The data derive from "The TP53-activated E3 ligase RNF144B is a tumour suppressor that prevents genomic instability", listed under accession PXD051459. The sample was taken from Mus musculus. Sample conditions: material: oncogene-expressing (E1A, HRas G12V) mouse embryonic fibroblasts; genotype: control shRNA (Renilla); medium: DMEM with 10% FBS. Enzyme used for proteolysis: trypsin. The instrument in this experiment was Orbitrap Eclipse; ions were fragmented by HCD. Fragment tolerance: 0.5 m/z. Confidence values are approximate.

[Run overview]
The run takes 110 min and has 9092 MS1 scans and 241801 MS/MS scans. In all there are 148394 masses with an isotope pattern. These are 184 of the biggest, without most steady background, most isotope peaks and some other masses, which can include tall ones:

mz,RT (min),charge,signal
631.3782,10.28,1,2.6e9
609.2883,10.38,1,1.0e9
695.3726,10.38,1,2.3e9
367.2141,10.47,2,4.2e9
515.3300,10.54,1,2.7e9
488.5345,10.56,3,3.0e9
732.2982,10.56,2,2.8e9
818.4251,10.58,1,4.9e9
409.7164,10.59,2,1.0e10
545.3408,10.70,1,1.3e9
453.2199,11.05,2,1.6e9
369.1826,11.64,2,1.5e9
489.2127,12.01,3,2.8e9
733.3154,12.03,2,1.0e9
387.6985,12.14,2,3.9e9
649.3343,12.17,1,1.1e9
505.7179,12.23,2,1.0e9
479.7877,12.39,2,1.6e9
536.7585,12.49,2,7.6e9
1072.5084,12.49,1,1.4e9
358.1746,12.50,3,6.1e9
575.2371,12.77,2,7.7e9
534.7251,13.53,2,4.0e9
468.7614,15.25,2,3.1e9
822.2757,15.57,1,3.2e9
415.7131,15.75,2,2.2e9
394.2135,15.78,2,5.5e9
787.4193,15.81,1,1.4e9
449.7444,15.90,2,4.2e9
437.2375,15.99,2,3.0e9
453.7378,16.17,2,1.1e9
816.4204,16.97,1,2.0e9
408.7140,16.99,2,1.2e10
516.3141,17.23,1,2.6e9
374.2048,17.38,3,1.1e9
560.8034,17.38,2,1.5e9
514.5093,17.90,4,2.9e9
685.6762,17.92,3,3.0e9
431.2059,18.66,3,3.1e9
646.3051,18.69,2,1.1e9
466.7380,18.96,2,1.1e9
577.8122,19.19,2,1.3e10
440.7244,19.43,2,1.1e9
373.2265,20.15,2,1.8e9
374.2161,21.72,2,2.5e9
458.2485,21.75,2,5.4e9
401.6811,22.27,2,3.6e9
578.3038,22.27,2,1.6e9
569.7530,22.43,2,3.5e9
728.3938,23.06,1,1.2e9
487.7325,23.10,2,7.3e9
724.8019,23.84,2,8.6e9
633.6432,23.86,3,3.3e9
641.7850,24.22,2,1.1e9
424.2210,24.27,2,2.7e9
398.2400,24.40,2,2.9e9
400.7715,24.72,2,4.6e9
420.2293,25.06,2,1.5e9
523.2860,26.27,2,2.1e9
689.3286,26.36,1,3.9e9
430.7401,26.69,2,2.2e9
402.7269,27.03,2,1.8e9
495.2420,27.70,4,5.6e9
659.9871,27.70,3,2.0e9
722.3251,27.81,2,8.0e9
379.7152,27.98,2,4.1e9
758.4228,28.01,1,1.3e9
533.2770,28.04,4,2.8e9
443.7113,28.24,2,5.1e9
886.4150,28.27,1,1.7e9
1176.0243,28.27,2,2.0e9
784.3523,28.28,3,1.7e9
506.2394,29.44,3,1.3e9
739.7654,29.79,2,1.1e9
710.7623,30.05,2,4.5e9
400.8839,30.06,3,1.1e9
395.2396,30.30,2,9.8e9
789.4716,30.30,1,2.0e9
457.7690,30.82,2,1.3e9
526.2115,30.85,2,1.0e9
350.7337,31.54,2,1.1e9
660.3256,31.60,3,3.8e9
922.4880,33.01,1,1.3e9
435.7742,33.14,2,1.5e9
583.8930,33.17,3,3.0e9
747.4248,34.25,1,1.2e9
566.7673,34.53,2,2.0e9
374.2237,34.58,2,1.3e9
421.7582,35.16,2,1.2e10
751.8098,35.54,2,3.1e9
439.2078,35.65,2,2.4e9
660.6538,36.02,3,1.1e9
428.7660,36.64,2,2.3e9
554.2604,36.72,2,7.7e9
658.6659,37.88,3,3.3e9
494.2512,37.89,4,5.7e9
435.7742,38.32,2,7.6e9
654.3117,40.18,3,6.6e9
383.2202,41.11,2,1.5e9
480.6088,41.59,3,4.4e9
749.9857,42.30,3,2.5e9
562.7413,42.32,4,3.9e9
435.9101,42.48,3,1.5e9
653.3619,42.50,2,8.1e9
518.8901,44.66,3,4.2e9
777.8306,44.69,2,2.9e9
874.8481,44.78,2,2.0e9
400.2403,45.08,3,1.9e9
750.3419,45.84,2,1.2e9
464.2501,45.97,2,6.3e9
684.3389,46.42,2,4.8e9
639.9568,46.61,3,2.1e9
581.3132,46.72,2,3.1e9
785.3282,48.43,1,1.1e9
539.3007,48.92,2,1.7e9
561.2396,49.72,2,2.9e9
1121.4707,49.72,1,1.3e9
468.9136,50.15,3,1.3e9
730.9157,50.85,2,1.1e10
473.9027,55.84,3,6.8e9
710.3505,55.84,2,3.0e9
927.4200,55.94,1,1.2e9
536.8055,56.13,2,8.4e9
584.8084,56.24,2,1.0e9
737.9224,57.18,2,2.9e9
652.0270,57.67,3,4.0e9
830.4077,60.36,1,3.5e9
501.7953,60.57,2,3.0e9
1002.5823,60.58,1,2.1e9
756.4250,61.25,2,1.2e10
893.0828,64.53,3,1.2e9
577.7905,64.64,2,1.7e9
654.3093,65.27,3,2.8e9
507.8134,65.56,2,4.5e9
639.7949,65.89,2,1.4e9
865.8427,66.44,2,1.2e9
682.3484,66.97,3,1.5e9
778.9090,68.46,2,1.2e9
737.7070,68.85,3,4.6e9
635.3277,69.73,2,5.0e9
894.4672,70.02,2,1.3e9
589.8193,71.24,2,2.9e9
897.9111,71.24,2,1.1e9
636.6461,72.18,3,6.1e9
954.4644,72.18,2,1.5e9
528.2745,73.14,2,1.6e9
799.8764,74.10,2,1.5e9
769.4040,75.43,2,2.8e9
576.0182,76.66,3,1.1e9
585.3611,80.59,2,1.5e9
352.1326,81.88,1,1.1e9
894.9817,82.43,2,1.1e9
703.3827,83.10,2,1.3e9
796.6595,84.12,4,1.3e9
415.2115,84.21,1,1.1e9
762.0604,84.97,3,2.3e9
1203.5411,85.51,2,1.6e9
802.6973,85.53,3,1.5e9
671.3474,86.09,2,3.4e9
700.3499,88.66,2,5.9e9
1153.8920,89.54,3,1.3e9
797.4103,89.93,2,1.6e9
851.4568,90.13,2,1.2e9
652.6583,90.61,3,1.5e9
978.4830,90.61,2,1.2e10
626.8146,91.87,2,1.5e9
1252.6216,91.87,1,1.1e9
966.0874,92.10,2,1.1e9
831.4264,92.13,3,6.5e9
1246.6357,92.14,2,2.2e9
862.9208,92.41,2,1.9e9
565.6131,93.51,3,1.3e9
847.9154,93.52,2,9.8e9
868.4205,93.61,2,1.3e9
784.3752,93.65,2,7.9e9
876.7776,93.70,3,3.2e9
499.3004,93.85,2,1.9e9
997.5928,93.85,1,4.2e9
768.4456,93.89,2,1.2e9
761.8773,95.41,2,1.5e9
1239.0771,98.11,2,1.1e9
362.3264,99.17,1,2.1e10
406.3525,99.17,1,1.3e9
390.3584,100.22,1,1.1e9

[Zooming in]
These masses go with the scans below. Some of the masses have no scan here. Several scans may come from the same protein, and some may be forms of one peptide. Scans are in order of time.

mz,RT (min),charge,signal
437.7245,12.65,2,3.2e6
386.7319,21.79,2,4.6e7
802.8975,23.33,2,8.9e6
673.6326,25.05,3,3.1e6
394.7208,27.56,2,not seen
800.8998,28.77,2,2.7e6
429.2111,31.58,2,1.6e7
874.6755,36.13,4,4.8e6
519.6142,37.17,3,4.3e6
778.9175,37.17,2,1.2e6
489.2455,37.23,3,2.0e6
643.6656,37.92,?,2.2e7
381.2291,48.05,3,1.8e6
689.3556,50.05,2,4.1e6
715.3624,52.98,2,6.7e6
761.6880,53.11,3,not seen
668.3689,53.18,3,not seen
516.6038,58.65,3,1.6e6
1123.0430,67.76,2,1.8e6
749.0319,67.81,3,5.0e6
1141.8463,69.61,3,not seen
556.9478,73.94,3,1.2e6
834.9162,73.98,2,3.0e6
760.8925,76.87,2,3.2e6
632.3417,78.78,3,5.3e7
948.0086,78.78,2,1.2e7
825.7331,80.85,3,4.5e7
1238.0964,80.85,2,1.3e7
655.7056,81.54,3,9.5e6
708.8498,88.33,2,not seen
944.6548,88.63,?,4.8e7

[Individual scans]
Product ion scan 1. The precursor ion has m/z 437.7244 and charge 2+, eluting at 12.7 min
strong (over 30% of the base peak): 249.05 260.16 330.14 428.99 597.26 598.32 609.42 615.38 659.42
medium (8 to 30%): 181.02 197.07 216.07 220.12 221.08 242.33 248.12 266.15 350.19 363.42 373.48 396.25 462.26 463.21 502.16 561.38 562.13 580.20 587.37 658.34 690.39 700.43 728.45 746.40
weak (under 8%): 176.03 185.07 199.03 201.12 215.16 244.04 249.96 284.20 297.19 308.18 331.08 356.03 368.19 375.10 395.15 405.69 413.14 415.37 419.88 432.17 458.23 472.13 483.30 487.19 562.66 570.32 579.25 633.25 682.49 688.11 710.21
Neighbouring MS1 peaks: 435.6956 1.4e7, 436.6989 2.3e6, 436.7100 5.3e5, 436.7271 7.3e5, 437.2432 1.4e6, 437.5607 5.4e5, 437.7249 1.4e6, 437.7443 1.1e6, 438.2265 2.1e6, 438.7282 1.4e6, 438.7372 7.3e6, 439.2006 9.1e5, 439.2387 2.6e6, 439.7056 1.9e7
Fragment ions: y2 at 260.16, y4 at 462.26, y5 at 609.42, y6 at 746.40, b2 at 266.15, b3 at 413.14, b5 at 615.38, b6 at 728.45, b2-H2O at 248.12, b2-NH3 at 249.05, b3-H2O at 395.15, b3-NH3 at 396.25, b4-NH3 at 483.30, b5-H2O at 597.26, p-H2O^2+ at 428.99, y4 13C at 463.21
Peptide matches:
1) QHFSDLK, 0.98
Source protein: Cytokine receptor-like factor 3 (Crlf3, Q9Z2L7)

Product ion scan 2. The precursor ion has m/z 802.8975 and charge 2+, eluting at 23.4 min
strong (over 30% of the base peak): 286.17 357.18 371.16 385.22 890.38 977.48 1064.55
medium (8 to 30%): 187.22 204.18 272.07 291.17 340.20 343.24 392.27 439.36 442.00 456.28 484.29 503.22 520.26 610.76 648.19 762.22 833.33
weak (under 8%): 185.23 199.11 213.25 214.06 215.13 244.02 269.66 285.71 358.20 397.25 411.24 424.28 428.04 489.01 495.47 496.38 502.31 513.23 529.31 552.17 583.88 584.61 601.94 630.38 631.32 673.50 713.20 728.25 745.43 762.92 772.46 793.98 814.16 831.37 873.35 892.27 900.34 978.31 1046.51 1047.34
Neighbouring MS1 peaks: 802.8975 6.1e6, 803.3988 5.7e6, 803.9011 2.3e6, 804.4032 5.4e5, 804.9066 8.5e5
Fragment ions: y2 at 204.18, y3 at 291.17, y4 at 392.27, y5 at 520.26, y6 at 648.19, y7 at 762.22, y8 at 833.33, y9 at 890.38, y10 at 977.48, y11 at 1064.55, y13^2+ at 610.76, b3 at 286.17, b4 at 385.22, b5 at 484.29, b9 at 772.46, y5-H2O at 502.31, y5-NH3 at 503.22, y6-H2O at 630.38, y6-NH3 at 631.32, y7-NH3 at 745.43, y9-NH3 at 873.35, y11-H2O at 1046.51, a4 at 357.18, a5 at 456.28, a6 at 513.23, p-H2O^2+ at 793.98, y10 13C at 978.31
Peptide matches:
1) IGDVVGSSGANQQTSGK, 0.99
Source protein: Phospholipase A-2-activating protein (Plaa, P27612)

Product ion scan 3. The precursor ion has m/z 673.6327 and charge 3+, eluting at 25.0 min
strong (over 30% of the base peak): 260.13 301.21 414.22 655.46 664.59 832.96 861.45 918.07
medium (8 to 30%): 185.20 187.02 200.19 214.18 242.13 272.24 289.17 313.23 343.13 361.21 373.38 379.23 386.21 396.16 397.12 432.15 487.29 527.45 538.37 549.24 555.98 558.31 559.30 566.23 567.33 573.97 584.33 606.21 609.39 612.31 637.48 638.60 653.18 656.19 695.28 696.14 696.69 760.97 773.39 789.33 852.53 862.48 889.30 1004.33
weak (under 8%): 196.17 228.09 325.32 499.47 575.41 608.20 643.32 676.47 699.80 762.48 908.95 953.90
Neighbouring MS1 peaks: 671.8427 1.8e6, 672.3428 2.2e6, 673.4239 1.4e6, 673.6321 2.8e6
Fragment ions: y3 at 361.21, y5 at 608.20, y6 at 695.28, y8 at 889.30, y9 at 1004.33, y10^2+ at 538.37, y11^2+ at 573.97, y12^2+ at 609.39, y13^2+ at 653.18, y14^2+ at 696.69, y15^2+ at 760.97, y16^2+ at 789.33, y17^2+ at 832.96, y18^2+ at 861.45, y19^2+ at 918.07, y20^2+ at 953.90, b2 at 185.20, y2-H2O at 214.18, y3-H2O at 343.13, y19-H2O^2+ at 908.95
Peptide matches:
1) LALGSGESSAAADGHSC[Carbamidomethyl]SEGR, 0.99
Source protein: UPF0489 protein C5orf22 homolog (Q8BGC1)

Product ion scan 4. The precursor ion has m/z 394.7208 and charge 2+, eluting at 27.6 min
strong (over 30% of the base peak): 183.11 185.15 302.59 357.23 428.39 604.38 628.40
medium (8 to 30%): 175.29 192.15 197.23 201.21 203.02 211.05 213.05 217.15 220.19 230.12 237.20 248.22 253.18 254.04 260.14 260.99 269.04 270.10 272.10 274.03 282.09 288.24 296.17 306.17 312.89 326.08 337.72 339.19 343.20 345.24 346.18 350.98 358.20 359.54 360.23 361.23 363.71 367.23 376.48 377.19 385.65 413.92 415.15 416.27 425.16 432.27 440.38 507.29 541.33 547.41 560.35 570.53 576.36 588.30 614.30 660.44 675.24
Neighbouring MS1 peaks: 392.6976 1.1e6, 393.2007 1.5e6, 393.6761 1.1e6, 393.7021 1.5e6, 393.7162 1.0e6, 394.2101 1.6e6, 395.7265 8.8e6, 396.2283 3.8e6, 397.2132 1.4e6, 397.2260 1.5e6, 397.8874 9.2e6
Fragment ions: y2 at 260.14, y3 at 357.23, y4 at 428.39, y5 at 541.33, y6 at 628.40, b2 at 248.22, b3 at 361.23, b4 at 432.27, b2-H2O at 230.12, b3-H2O at 343.20, a2 at 220.19, p-H2O^2+ at 385.65, y3 13C at 358.20
Peptide matches:
1) C[Carbamidomethyl]SLAPLK, 0.95
Source protein: RNA N(6)-adenosine-methyltransferase METTL16 (Mettl16, Q9CQG2) (or a close relative)

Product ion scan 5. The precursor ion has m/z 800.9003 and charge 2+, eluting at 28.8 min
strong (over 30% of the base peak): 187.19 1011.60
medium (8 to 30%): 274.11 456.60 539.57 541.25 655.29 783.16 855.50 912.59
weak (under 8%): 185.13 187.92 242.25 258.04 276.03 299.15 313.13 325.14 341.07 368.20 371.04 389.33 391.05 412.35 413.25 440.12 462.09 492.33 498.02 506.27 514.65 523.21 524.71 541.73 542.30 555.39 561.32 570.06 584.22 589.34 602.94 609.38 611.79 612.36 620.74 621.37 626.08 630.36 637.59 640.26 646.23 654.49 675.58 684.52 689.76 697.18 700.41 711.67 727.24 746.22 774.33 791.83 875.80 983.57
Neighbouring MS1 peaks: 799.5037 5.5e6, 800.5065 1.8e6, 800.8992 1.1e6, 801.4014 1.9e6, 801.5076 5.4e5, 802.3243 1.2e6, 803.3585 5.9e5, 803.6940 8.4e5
Fragment ions: y2 at 187.19, y3 at 274.11, b5 at 539.57, b6 at 640.26, b8 at 855.50, b9 at 912.59, b10 at 1011.60, a4 at 412.35
Peptide matches:
1) RGPEVTSQGVQTSSPA, 0.99
Source protein: Ataxin-2 (Atxn2, O70305)

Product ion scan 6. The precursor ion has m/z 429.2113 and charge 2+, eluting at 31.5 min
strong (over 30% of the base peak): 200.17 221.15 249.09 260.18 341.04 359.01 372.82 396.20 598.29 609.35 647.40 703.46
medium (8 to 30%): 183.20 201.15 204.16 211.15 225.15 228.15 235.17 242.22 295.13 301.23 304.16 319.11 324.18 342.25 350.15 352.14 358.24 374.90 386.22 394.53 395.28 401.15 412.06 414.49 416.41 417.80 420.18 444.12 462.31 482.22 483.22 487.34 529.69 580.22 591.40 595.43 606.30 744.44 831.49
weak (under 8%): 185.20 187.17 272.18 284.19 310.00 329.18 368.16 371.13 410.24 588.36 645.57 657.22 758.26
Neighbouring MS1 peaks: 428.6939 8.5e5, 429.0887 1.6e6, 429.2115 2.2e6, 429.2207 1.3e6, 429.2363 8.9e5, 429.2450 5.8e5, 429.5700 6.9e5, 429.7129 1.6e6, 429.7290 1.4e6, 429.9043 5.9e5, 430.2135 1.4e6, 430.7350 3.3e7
Against scan 1, this peptide measures about 17.03 Da lighter. The peaks in common include scan 1's y2, y4 and y5. Shifted by that mass: scan 1's b2 to 249.09, b3 to 396.20, b5 to 598.29.
Fragment ions: y2 at 260.18, y4 at 462.31, y5 at 609.35, b2 at 249.09, b3 at 396.20, b4 at 483.22, b5 at 598.29, y3-NH3 at 358.24, b5-H2O at 580.22, a2 at 221.15, a3 at 368.16, y2-H2O or b4^2+ at 242.22, p-H2O^2+ at 420.18
Peptide matches:
1) [Gln->pyro-Glu]-QHFSDLK, 0.98
Source protein: Cytokine receptor-like factor 3 (Crlf3, Q9Z2L7)

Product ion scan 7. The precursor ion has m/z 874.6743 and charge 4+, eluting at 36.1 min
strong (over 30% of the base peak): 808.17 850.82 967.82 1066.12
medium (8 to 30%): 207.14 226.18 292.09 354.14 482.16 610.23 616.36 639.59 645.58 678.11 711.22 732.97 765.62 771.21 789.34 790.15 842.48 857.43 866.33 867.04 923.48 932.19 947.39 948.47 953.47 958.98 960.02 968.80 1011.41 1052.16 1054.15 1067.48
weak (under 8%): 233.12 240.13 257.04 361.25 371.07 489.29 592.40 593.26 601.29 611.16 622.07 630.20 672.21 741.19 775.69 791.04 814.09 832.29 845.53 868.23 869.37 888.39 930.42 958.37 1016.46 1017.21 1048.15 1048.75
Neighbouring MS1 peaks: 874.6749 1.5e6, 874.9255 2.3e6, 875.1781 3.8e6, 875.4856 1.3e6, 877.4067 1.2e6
Fragment ions: y2 at 207.14, y8 at 947.39, b12^2+ at 732.97, b13^2+ at 789.34, b15^2+ at 888.39, b16^2+ at 932.19, b17^2+ at 967.82, b17^3+ at 645.58, b21^3+ at 808.17, b22^3+ at 850.82, y7-H2O at 832.29, y8-NH3 at 930.42, a2 at 226.18, y8 13C at 948.47
Peptide matches:
1) RPTEQQQPQPHHIPTSAPVYQQPQQQQMTS, 0.85
Source protein: LIM and SH3 domain protein 1 (Lasp1, Q61792)

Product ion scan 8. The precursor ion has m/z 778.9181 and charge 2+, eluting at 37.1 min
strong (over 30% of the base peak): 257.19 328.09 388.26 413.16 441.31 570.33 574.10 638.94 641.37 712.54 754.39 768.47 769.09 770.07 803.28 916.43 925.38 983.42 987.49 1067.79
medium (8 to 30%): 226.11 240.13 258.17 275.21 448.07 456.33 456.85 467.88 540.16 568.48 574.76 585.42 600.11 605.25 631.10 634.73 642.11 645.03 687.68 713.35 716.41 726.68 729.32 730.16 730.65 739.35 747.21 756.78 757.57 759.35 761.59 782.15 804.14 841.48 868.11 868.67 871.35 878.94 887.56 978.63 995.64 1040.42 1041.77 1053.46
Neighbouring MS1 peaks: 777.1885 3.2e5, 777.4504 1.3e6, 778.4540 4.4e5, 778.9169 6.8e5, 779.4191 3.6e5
Fragment ions: y2 at 275.21, y3 at 388.26, y7 at 803.28, y8 at 916.43, y9 at 987.49, b3 at 257.19, b4 at 328.09, b5 at 441.31, b6 at 570.33, b7 at 641.37, b8 at 754.39, b10 at 983.42, b11 at 1040.42, b3-NH3 at 240.13, p-H2O^2+ at 770.07, y7 13C at 804.14
Peptide matches:
1) KGAAIEALNDGELQK, 0.99
Source protein: Hsc70-interacting protein (St13, Q99L47)

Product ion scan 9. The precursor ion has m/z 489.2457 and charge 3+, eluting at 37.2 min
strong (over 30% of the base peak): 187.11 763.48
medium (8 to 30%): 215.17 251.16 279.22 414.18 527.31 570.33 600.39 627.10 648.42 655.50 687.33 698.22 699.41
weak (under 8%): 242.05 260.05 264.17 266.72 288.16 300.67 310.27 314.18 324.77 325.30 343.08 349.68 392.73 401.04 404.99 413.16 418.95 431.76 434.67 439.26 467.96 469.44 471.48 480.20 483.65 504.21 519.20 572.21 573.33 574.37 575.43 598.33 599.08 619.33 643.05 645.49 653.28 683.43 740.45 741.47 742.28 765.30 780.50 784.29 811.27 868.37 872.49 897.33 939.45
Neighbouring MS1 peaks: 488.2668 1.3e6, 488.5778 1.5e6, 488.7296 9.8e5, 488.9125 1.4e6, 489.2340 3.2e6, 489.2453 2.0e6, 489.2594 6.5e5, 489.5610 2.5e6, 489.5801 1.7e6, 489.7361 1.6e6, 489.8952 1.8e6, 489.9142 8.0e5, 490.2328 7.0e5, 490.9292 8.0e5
Fragment ions: y2 at 187.11, y4 at 414.18, y5 at 527.31, y6 at 598.33, y7 at 655.50, y12^2+ at 600.39, b5 at 627.10, b6 at 698.22, b7 at 811.27, b8 at 868.37, b8^2+ at 434.67, b9 at 939.45, b4-H2O at 480.20, b6 13C at 699.41
Peptide matches:
1) HEC[Carbamidomethyl]AEALGAIARPA, 0.99
Source protein: Deoxyhypusine hydroxylase (Dohh, Q99LN9)

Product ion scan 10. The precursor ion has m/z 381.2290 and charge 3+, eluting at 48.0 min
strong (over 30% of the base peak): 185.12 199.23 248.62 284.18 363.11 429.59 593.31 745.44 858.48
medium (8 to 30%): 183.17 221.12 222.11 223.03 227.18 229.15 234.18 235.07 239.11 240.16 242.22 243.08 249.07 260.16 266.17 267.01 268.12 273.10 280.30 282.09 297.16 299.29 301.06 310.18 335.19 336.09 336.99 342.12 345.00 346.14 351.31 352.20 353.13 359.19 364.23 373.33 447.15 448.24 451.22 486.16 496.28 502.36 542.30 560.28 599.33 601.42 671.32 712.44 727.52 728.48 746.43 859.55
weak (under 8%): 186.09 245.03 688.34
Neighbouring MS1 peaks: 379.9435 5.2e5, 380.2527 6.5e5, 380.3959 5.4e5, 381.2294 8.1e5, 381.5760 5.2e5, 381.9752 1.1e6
Fragment ions: y3 at 447.15, y4 at 560.28, y5 at 688.34, y6 at 745.44, y6^2+ at 373.33, b4^2+ at 199.23, y4-H2O at 542.30, b3-H2O or y2-H2O at 266.17, y2 or b3 at 284.18, y7^2+ or b8^2+ at 429.59, y7 or b8 at 858.48, y3 13C at 448.24, y6 13C at 746.43
Peptide matches:
1) VAILGQLYHK, 0.99
Source protein: Coiled-coil domain-containing protein 97 (Ccdc97, Q9DBT3)

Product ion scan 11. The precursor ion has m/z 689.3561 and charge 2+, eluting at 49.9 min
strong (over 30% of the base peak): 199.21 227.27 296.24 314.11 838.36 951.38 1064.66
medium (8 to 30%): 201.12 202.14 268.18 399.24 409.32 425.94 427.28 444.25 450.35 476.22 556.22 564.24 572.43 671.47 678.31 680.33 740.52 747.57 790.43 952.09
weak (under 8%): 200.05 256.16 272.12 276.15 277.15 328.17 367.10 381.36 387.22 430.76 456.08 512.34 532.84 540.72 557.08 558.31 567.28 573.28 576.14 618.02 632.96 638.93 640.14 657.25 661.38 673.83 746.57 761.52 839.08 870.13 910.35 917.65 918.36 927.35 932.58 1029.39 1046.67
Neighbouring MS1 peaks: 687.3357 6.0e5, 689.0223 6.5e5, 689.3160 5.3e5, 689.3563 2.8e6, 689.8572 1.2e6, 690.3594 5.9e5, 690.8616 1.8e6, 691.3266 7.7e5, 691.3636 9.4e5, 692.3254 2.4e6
Fragment ions: y2 at 276.15, y4 at 450.35, y5 at 564.24, y6 at 678.31, y7 at 838.36, y8 at 951.38, y8^2+ at 476.22, y9 at 1064.66, y9^2+ at 532.84, y11^2+ at 632.96, b2 at 227.27, b3 at 314.11, b4 at 427.28, y6-NH3 at 661.38, b3-H2O at 296.24, b4-H2O at 409.32, b8-H2O at 910.35, a2 at 199.21, a4 at 399.24, a5 at 512.34, p-H2O^2+ at 680.33
Peptide matches:
1) ILSLIC[Carbamidomethyl]NNSSEK, 0.99
Source protein: Phospholipase A-2-activating protein (Plaa, P27612)

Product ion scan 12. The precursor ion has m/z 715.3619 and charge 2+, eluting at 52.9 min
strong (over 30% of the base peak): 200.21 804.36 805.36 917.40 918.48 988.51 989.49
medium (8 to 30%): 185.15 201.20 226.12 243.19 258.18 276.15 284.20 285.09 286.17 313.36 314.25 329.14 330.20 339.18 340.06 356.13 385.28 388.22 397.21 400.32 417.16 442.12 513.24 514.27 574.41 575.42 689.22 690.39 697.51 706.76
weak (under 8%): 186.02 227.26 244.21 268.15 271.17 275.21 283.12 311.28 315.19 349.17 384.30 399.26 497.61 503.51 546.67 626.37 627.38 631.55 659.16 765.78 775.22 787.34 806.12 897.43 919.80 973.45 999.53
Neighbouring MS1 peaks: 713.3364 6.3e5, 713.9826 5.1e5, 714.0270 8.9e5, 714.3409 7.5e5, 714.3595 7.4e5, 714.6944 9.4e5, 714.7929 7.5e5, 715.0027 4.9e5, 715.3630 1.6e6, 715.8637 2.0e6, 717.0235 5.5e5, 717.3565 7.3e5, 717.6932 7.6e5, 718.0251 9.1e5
Fragment ions: y2 at 275.21, y3 at 388.22, y5 at 574.41, y6 at 689.22, y7 at 804.36, y8 at 917.40, y9 at 988.51, b3 at 200.21, b5 at 442.12, b6 at 513.24, b7 at 626.37, y2-NH3 at 258.18, y7-NH3 at 787.34, a4 at 285.09
Peptide matches:
1) GAAIEALN[Deamidated]DGELQK, 0.90
2) GAAIEALNDGELQ[Deamidated]K, 0.05
Source protein: Hsc70-interacting protein (St13, Q99L47)

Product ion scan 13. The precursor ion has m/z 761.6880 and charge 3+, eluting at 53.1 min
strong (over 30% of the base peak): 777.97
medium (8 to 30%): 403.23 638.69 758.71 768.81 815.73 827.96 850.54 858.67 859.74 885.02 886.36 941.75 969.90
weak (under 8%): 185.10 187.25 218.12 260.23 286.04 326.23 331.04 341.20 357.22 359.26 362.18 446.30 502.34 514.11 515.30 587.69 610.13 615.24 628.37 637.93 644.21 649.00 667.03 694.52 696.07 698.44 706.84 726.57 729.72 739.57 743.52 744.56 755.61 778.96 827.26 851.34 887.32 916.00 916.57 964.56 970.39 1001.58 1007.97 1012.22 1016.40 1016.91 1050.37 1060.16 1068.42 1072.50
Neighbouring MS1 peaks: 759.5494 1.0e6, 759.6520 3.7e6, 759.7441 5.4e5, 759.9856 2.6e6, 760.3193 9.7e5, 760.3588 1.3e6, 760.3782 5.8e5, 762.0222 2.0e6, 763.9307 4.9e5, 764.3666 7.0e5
Fragment ions: y3 at 362.18, y8 at 886.36, y9 at 1001.58, y10 at 1072.50, y16^2+ at 777.97, y18^2+ at 885.02, y19^2+ at 941.75, y20^2+ at 969.90, b2 at 185.10, b5 at 515.30, y16-H2O^2+ at 768.81, y8 13C at 887.32
Peptide matches:
1) ALC[Carbamidomethyl]GLDVPGGEAAADGGHC[Carbamidomethyl]LSQK, 0.90
Source protein: RNA N(6)-adenosine-methyltransferase METTL16 (Mettl16, Q9CQG2)

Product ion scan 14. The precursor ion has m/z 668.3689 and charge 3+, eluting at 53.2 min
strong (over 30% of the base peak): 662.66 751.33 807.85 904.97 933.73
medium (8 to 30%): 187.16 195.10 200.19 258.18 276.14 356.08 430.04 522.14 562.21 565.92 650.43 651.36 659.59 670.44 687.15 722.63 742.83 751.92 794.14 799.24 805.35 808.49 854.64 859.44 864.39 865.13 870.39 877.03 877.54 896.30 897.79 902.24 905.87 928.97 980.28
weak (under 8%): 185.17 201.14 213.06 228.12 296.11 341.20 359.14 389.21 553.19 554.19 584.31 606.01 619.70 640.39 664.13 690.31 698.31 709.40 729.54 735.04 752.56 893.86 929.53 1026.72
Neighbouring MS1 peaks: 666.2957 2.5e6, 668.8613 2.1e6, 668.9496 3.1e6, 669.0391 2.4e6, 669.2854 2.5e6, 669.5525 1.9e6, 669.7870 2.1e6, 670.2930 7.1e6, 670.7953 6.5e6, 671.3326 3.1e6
Fragment ions: y2 at 276.14, y3 at 389.21, y14^2+ at 805.35, y15^2+ at 854.64, y16^2+ at 904.97, y17^2+ at 933.73, b2 at 195.10, b3 at 296.11, b6 at 553.19, b7 at 709.40, b11^2+ at 565.92, b13^2+ at 687.15, b14^2+ at 751.33, b15^2+ at 807.85, b16^2+ at 864.39, b17^2+ at 928.97, y2-H2O at 258.18, p-H2O^3+ at 662.66
Peptide matches:
1) HGTVASRPPVQIEELIEK, 0.99
Source protein: Cytokine receptor-like factor 3 (Crlf3, Q9Z2L7)

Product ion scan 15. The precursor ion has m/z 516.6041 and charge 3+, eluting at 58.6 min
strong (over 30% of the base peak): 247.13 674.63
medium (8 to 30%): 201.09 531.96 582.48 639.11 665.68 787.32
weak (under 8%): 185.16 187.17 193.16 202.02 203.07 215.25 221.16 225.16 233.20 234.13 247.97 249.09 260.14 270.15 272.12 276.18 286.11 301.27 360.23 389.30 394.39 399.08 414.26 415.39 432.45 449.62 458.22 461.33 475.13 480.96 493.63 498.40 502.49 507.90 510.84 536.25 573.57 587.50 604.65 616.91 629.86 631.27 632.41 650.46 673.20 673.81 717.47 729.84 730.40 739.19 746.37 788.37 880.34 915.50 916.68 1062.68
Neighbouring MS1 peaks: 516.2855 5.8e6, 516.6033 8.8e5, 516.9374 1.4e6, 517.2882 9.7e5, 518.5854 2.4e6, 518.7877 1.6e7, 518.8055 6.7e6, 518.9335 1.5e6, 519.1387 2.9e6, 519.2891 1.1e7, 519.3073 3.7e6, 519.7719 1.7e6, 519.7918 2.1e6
Fragment ions: y11^2+ at 639.11, b2 at 185.16, b3 at 272.12, b9 at 915.50, b9 13C at 916.68
Peptide matches:
1) ALSVSELQSAC[Carbamidomethyl]RAR, 0.90
Source protein: LETM1 domain-containing protein LETM2, mitochondrial (Letm2, Q7TNU7)

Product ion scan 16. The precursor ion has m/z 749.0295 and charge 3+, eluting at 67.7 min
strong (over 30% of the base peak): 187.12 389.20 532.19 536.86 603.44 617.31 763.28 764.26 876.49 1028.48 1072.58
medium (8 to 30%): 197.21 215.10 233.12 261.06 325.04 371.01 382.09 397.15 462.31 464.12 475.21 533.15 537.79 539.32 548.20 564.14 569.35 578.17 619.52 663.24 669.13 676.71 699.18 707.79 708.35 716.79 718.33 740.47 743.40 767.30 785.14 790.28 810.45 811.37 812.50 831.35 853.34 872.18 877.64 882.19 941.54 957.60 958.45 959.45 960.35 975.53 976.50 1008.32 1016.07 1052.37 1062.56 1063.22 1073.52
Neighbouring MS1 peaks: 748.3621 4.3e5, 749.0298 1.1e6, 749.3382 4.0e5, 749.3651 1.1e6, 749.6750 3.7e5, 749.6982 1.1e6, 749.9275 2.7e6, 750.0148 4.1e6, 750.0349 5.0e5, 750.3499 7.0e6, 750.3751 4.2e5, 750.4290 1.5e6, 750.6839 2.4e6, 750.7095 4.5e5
Fragment ions: y5 at 532.19, y7 at 763.28, y8 at 876.49, y9 at 975.53, y10^2+ at 536.86, y14^2+ at 707.79, y19^2+ at 1016.07, b2 at 215.10, b7 at 831.35, y9-H2O at 957.60, b2-H2O at 197.21, a2 at 187.12, y4 or b4 at 475.21, y6 or b5 at 603.44, y10 or y20^2+ at 1072.58, p-H2O^3+ at 743.40, y5 13C at 533.15, y7 13C at 764.26, y8 13C at 877.64, y9 13C at 976.50
Peptide matches:
1) TIPYQPMPASSPVIC[Carbamidomethyl]AGGQDR, 0.90
Source protein: Poly(rC)-binding protein 1 (Pcbp1, P60335)

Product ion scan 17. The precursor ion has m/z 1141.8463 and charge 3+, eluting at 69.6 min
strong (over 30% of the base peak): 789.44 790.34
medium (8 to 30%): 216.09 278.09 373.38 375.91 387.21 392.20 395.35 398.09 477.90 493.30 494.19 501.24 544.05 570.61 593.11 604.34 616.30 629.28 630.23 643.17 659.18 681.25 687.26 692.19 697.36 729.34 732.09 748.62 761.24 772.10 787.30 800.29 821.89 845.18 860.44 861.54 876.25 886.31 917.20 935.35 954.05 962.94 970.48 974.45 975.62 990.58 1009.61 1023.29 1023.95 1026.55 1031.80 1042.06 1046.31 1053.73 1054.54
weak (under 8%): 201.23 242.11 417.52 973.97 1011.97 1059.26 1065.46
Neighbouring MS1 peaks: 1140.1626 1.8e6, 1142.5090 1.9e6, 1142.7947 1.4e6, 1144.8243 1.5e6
Fragment ions: y2 at 278.09, y3 at 392.20, y4 at 493.30, y7 at 789.44, y7^2+ at 395.35, y8 at 860.44, y9 at 974.45, b2 at 201.23, b6 at 687.26, y7 13C at 790.34, y9 13C at 975.62
Peptide matches:
1) AEEEDLRNEVLQFNTNC[Carbamidomethyl]PEC[Carbamidomethyl]NAPAQTNMK with an M+1 precursor, 0.90
2) AEEEDLRNEVLQFNTNC[Carbamidomethyl]PEC[Carbamidomethyl]N[Deamidated]APAQTNMK, 0.05
Source protein: Zinc finger protein ZPR1 (Zpr1, Q62384)

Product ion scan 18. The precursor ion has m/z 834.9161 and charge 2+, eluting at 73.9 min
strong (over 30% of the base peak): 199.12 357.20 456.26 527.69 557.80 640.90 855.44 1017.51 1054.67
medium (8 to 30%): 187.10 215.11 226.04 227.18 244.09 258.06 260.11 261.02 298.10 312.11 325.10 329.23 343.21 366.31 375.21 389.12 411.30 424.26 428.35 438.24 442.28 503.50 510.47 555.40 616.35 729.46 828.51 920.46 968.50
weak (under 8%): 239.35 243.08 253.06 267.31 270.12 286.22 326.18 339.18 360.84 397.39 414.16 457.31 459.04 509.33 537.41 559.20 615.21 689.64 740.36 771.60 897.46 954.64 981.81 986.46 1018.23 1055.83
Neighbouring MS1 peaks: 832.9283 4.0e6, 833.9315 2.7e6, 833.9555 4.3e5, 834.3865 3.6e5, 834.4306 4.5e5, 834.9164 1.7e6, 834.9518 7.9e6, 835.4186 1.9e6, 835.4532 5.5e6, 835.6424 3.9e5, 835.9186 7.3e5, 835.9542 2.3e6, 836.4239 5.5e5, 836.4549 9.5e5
Fragment ions: y3 at 375.21, y5 at 616.35, y6 at 729.46, y7 at 828.51, y9 at 1054.67, y9^2+ at 527.69, y11^2+ at 640.90, b3 at 260.11, b4 at 389.12, b6 at 615.21, y3-H2O at 357.20, b3-NH3 at 243.08, y9 13C at 1055.83
Peptide matches:
1) GAMEPEPEVLLQEAR, 0.99
Source protein: Cytokine receptor-like factor 3 (Crlf3, Q9Z2L7)

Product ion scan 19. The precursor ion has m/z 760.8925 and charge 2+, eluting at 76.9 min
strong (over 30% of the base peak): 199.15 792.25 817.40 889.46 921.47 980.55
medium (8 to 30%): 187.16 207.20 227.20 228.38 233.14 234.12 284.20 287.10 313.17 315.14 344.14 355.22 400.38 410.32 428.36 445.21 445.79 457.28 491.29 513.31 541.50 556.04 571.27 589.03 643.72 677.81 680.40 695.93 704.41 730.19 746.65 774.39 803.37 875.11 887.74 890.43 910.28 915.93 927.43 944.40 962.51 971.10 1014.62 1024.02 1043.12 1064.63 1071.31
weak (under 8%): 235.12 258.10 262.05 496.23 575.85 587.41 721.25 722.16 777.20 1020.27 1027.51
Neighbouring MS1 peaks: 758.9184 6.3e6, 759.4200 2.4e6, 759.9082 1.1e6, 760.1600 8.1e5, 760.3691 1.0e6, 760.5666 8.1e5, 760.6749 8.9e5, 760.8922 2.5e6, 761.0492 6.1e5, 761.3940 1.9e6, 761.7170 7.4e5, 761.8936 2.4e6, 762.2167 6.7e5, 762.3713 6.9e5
Fragment ions: y2 at 207.20, y3 at 344.14, y4 at 457.28, y7 at 730.19, y8 at 817.40, y9 at 980.55, y11^2+ at 575.85, b2 at 227.20, b3 at 284.20, b5 at 428.36, b6 at 541.50, b7 at 704.41, b11 at 1064.63, y9-H2O at 962.51, b5-H2O at 410.32, a2 at 199.15, a6 at 513.31, a5 or y8-H2O^2+ at 400.38
Peptide matches:
1) ILGSGIYSSSVLHGM, 0.99
Source protein: T-complex protein 1 subunit theta (Cct8, P42932)

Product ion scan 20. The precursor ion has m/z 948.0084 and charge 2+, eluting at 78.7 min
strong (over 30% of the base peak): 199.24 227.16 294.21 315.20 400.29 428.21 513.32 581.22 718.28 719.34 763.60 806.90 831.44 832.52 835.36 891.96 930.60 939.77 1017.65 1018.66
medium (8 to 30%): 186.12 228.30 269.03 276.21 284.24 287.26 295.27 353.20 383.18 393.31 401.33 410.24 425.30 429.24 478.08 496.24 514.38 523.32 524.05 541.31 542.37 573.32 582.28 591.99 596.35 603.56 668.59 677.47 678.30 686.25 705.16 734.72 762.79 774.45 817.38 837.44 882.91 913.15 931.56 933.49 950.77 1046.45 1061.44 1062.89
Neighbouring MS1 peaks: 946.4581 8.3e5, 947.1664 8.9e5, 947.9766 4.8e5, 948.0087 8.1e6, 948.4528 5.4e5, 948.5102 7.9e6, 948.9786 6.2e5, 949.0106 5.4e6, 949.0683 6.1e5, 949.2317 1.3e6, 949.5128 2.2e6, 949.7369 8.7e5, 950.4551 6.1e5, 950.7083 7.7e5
Compared with scan 19, the neutral mass is about 374.23 Da heavier. The peaks in common include scan 19's b2, b3, b5 and b6. Moved by the same mass: scan 19's y2 to 581.22 (y5 here), y3 to 718.28 (y6 here), y4 to 831.44 (y7 here).
Fragment ions: y2 at 294.21, y3 at 393.31, y5 at 581.22, y6 at 718.28, y7 at 831.44, y8 at 930.60, y9 at 1017.65, y11^2+ at 596.35, y15^2+ at 806.90, y17^2+ at 891.96, b2 at 227.16, b3 at 284.24, b5 at 428.21, b6 at 541.31, y2-H2O at 276.21, b4-H2O at 353.20, b5-H2O at 410.24, b6-H2O at 523.32, b11-H2O at 1046.45, a2 at 199.24, a5 at 400.29, a6 at 513.32, b5 13C at 429.24, y5 13C at 582.28, y8 13C at 931.56
Peptide matches:
1) ILGSGIYSSSVLHGMVFK, 0.99
Source protein: T-complex protein 1 subunit theta (Cct8, P42932)

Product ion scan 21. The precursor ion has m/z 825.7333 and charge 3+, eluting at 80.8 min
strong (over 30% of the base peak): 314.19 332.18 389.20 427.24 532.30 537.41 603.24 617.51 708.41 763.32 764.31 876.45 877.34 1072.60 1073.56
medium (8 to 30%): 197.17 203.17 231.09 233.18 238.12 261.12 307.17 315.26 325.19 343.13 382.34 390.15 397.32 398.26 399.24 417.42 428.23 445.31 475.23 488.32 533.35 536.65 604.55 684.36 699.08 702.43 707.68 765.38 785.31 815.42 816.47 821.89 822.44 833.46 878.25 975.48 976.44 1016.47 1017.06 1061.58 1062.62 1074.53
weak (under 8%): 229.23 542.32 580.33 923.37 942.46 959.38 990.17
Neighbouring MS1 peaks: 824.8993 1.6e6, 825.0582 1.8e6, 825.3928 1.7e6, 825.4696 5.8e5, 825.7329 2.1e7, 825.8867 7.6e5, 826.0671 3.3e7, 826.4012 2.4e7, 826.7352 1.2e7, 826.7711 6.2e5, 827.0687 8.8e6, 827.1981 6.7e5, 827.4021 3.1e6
Against scan 16, the neutral mass is about 230.11 Da heavier. Recurring here: that scan's y5, y7, y8, y9 and y19^2+. Shifted by that mass: that scan's b2 to 445.31 (b4 here), b7 to 1061.58 (b9 here).
Fragment ions: y4 at 475.23, y4^2+ at 238.12, y5 at 532.30, y6 at 603.24, y7 at 763.32, y7^2+ at 382.34, y8 at 876.45, y9 at 975.48, y9^2+ at 488.32, y11^2+ at 580.33, y16^2+ at 821.89, y19^2+ at 1016.47, b2 at 231.09, b3 at 332.18, b4 at 445.31, b5 at 542.32, b7 at 833.46, b9 at 1061.58, b13^2+ at 702.43, y4-H2O^2+ at 229.23, b3-H2O at 314.19, b4-H2O at 427.24, b7-H2O at 815.42, a2 at 203.17, y10 or y20^2+ at 1072.60, b4-H2O 13C at 428.23, y5 13C at 533.35, y7 13C at 764.31, y8 13C at 877.34, y9 13C at 976.44, b9 13C at 1062.62
Peptide matches:
1) VMTIPYQPMPASSPVIC[Carbamidomethyl]AGGQDR, 0.99
Source protein: Poly(rC)-binding protein 1 (Pcbp1, P60335)

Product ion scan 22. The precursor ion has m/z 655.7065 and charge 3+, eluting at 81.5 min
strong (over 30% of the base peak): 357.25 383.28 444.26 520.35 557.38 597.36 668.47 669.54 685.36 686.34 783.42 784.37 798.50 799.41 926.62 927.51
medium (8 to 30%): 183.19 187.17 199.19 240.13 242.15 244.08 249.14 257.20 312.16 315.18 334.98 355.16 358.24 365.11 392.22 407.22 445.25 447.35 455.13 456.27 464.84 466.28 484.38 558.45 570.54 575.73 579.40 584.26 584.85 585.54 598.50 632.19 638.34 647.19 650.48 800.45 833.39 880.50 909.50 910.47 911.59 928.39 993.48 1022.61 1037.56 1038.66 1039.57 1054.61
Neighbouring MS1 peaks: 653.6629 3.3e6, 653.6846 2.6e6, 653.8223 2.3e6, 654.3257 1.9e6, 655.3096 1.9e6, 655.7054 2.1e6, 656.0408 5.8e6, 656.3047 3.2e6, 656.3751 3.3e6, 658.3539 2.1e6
Fragment ions: y3 at 357.25, y4 at 444.26, y5 at 557.38, y6 at 685.36, y7 at 798.50, y8 at 926.62, y9 at 1054.61, b2 at 199.19, b3 at 312.16, b4 at 383.28, b5 at 484.38, b6 at 597.36, b7 at 668.47, b8 at 783.42, b10 at 1039.57, b10^2+ at 520.35, b11^2+ at 584.26, b17^2+ at 910.47, y2-H2O at 242.15, y8-NH3 at 909.50, y9-NH3 at 1037.56, b5-H2O at 466.28, b6-H2O at 579.40, b9-H2O^2+ at 447.35, b9^2+ or a5 at 456.27, y3 13C at 358.24, y4 13C at 445.25, y5 13C at 558.45, b6 13C at 598.50, b7 13C at 669.54, y7 13C at 799.41, y8 13C at 927.51
Peptide matches:
1) TPLATIADQQQLQLSPLK, 0.99
Source protein: Ribonucleoside-diphosphate reductase subunit M2 (Rrm2, P11157)

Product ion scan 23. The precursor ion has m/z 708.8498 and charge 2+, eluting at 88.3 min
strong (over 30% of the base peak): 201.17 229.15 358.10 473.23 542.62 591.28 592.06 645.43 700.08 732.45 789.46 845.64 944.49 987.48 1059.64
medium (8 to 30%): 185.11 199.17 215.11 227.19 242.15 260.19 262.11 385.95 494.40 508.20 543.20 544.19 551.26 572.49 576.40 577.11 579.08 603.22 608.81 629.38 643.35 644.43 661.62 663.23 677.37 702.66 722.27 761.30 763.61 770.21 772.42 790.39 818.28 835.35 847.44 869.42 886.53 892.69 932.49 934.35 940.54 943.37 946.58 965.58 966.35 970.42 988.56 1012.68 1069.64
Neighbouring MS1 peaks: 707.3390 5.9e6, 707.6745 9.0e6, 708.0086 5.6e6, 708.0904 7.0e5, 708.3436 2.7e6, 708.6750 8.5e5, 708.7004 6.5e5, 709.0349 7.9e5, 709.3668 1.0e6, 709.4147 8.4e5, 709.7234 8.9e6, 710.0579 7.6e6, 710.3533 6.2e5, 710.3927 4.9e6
Fragment ions: no ion series assigned
Peptide matches: none found

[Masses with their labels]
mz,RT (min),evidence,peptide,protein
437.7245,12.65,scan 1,QHFSDLK,Crlf3
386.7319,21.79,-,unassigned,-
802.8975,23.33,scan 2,IGDVVGSSGANQQTSGK,Plaa
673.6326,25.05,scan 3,LALGSGESSAAADGHSC[Carbamidomethyl]SEGR,UPF0489 protein C5orf22 homolog (Q8BGC1)
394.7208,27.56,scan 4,C[Carbamidomethyl]SLAPLK,Mettl16 (or a close relative)
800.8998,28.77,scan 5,RGPEVTSQGVQTSSPA,Atxn2
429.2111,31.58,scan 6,[Gln->pyro-Glu]-QHFSDLK,Crlf3
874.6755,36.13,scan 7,RPTEQQQPQPHHIPTSAPVYQQPQQQQMTS,Lasp1
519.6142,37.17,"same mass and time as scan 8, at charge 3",KGAAIEALNDGELQK,St13
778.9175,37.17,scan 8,KGAAIEALNDGELQK,St13
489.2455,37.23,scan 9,HEC[Carbamidomethyl]AEALGAIARPA,Dohh
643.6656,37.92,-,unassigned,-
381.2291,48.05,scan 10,VAILGQLYHK,Ccdc97
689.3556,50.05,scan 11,ILSLIC[Carbamidomethyl]NNSSEK,Plaa
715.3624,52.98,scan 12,GAAIEALN[Deamidated]DGELQK (site uncertain),St13
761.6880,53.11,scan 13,ALC[Carbamidomethyl]GLDVPGGEAAADGGHC[Carbamidomethyl]LSQK,Mettl16
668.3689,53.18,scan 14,HGTVASRPPVQIEELIEK,Crlf3
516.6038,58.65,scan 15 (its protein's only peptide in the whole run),ALSVSELQSAC[Carbamidomethyl]RAR,Letm2 (rests on one peptide)
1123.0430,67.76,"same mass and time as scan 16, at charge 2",TIPYQPMPASSPVIC[Carbamidomethyl]AGGQDR,Pcbp1
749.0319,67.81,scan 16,TIPYQPMPASSPVIC[Carbamidomethyl]AGGQDR,Pcbp1
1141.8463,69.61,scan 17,AEEEDLRNEVLQFNTNC[Carbamidomethyl]PEC[Carbamidomethyl]NAPAQTNMK with an M+1 precursor,Zpr1
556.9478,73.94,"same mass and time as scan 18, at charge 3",GAMEPEPEVLLQEAR,Crlf3
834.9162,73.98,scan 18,GAMEPEPEVLLQEAR,Crlf3
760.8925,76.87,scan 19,ILGSGIYSSSVLHGM,Cct8
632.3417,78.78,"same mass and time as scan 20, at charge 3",ILGSGIYSSSVLHGMVFK,Cct8
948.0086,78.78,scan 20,ILGSGIYSSSVLHGMVFK,Cct8
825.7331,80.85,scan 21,VMTIPYQPMPASSPVIC[Carbamidomethyl]AGGQDR,Pcbp1
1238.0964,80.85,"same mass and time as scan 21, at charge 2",VMTIPYQPMPASSPVIC[Carbamidomethyl]AGGQDR,Pcbp1
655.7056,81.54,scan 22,TPLATIADQQQLQLSPLK,Rrm2
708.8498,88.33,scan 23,unassigned,-
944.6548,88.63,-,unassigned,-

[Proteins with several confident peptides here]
- Scans 1, 6, 14 and 18: 3 peptides of Cytokine receptor-like factor 3 (Crlf3, Q9Z2L7). These scans cover residues 3-17, 57-63 and 174-191 of its 442 residues.
- Scans 2 and 11: 2 peptides of Phospholipase A-2-activating protein (Plaa, P27612). These scans cover residues 377-393 and 579-590 of its 794 residues.
- Scans 4 and 13: 2 peptides of RNA N(6)-adenosine-methyltransferase METTL16 (Mettl16, Q9CQG2). These scans cover residues 253-259 and 430-452 of its 553 residues. 1 of the peptides could also come from a close relative.
- Scans 8 and 12: 2 peptides of Hsc70-interacting protein (St13, Q99L47). These scans cover residues 117-131 of its 371 residues.
- Scans 16 and 21: 2 peptides of Poly(rC)-binding protein 1 (Pcbp1, P60335). These scans cover residues 178-200 of its 356 residues.
- Scans 19 and 20: 2 peptides of T-complex protein 1 subunit theta (Cct8, P42932). These scans cover residues 207-224 of its 548 residues.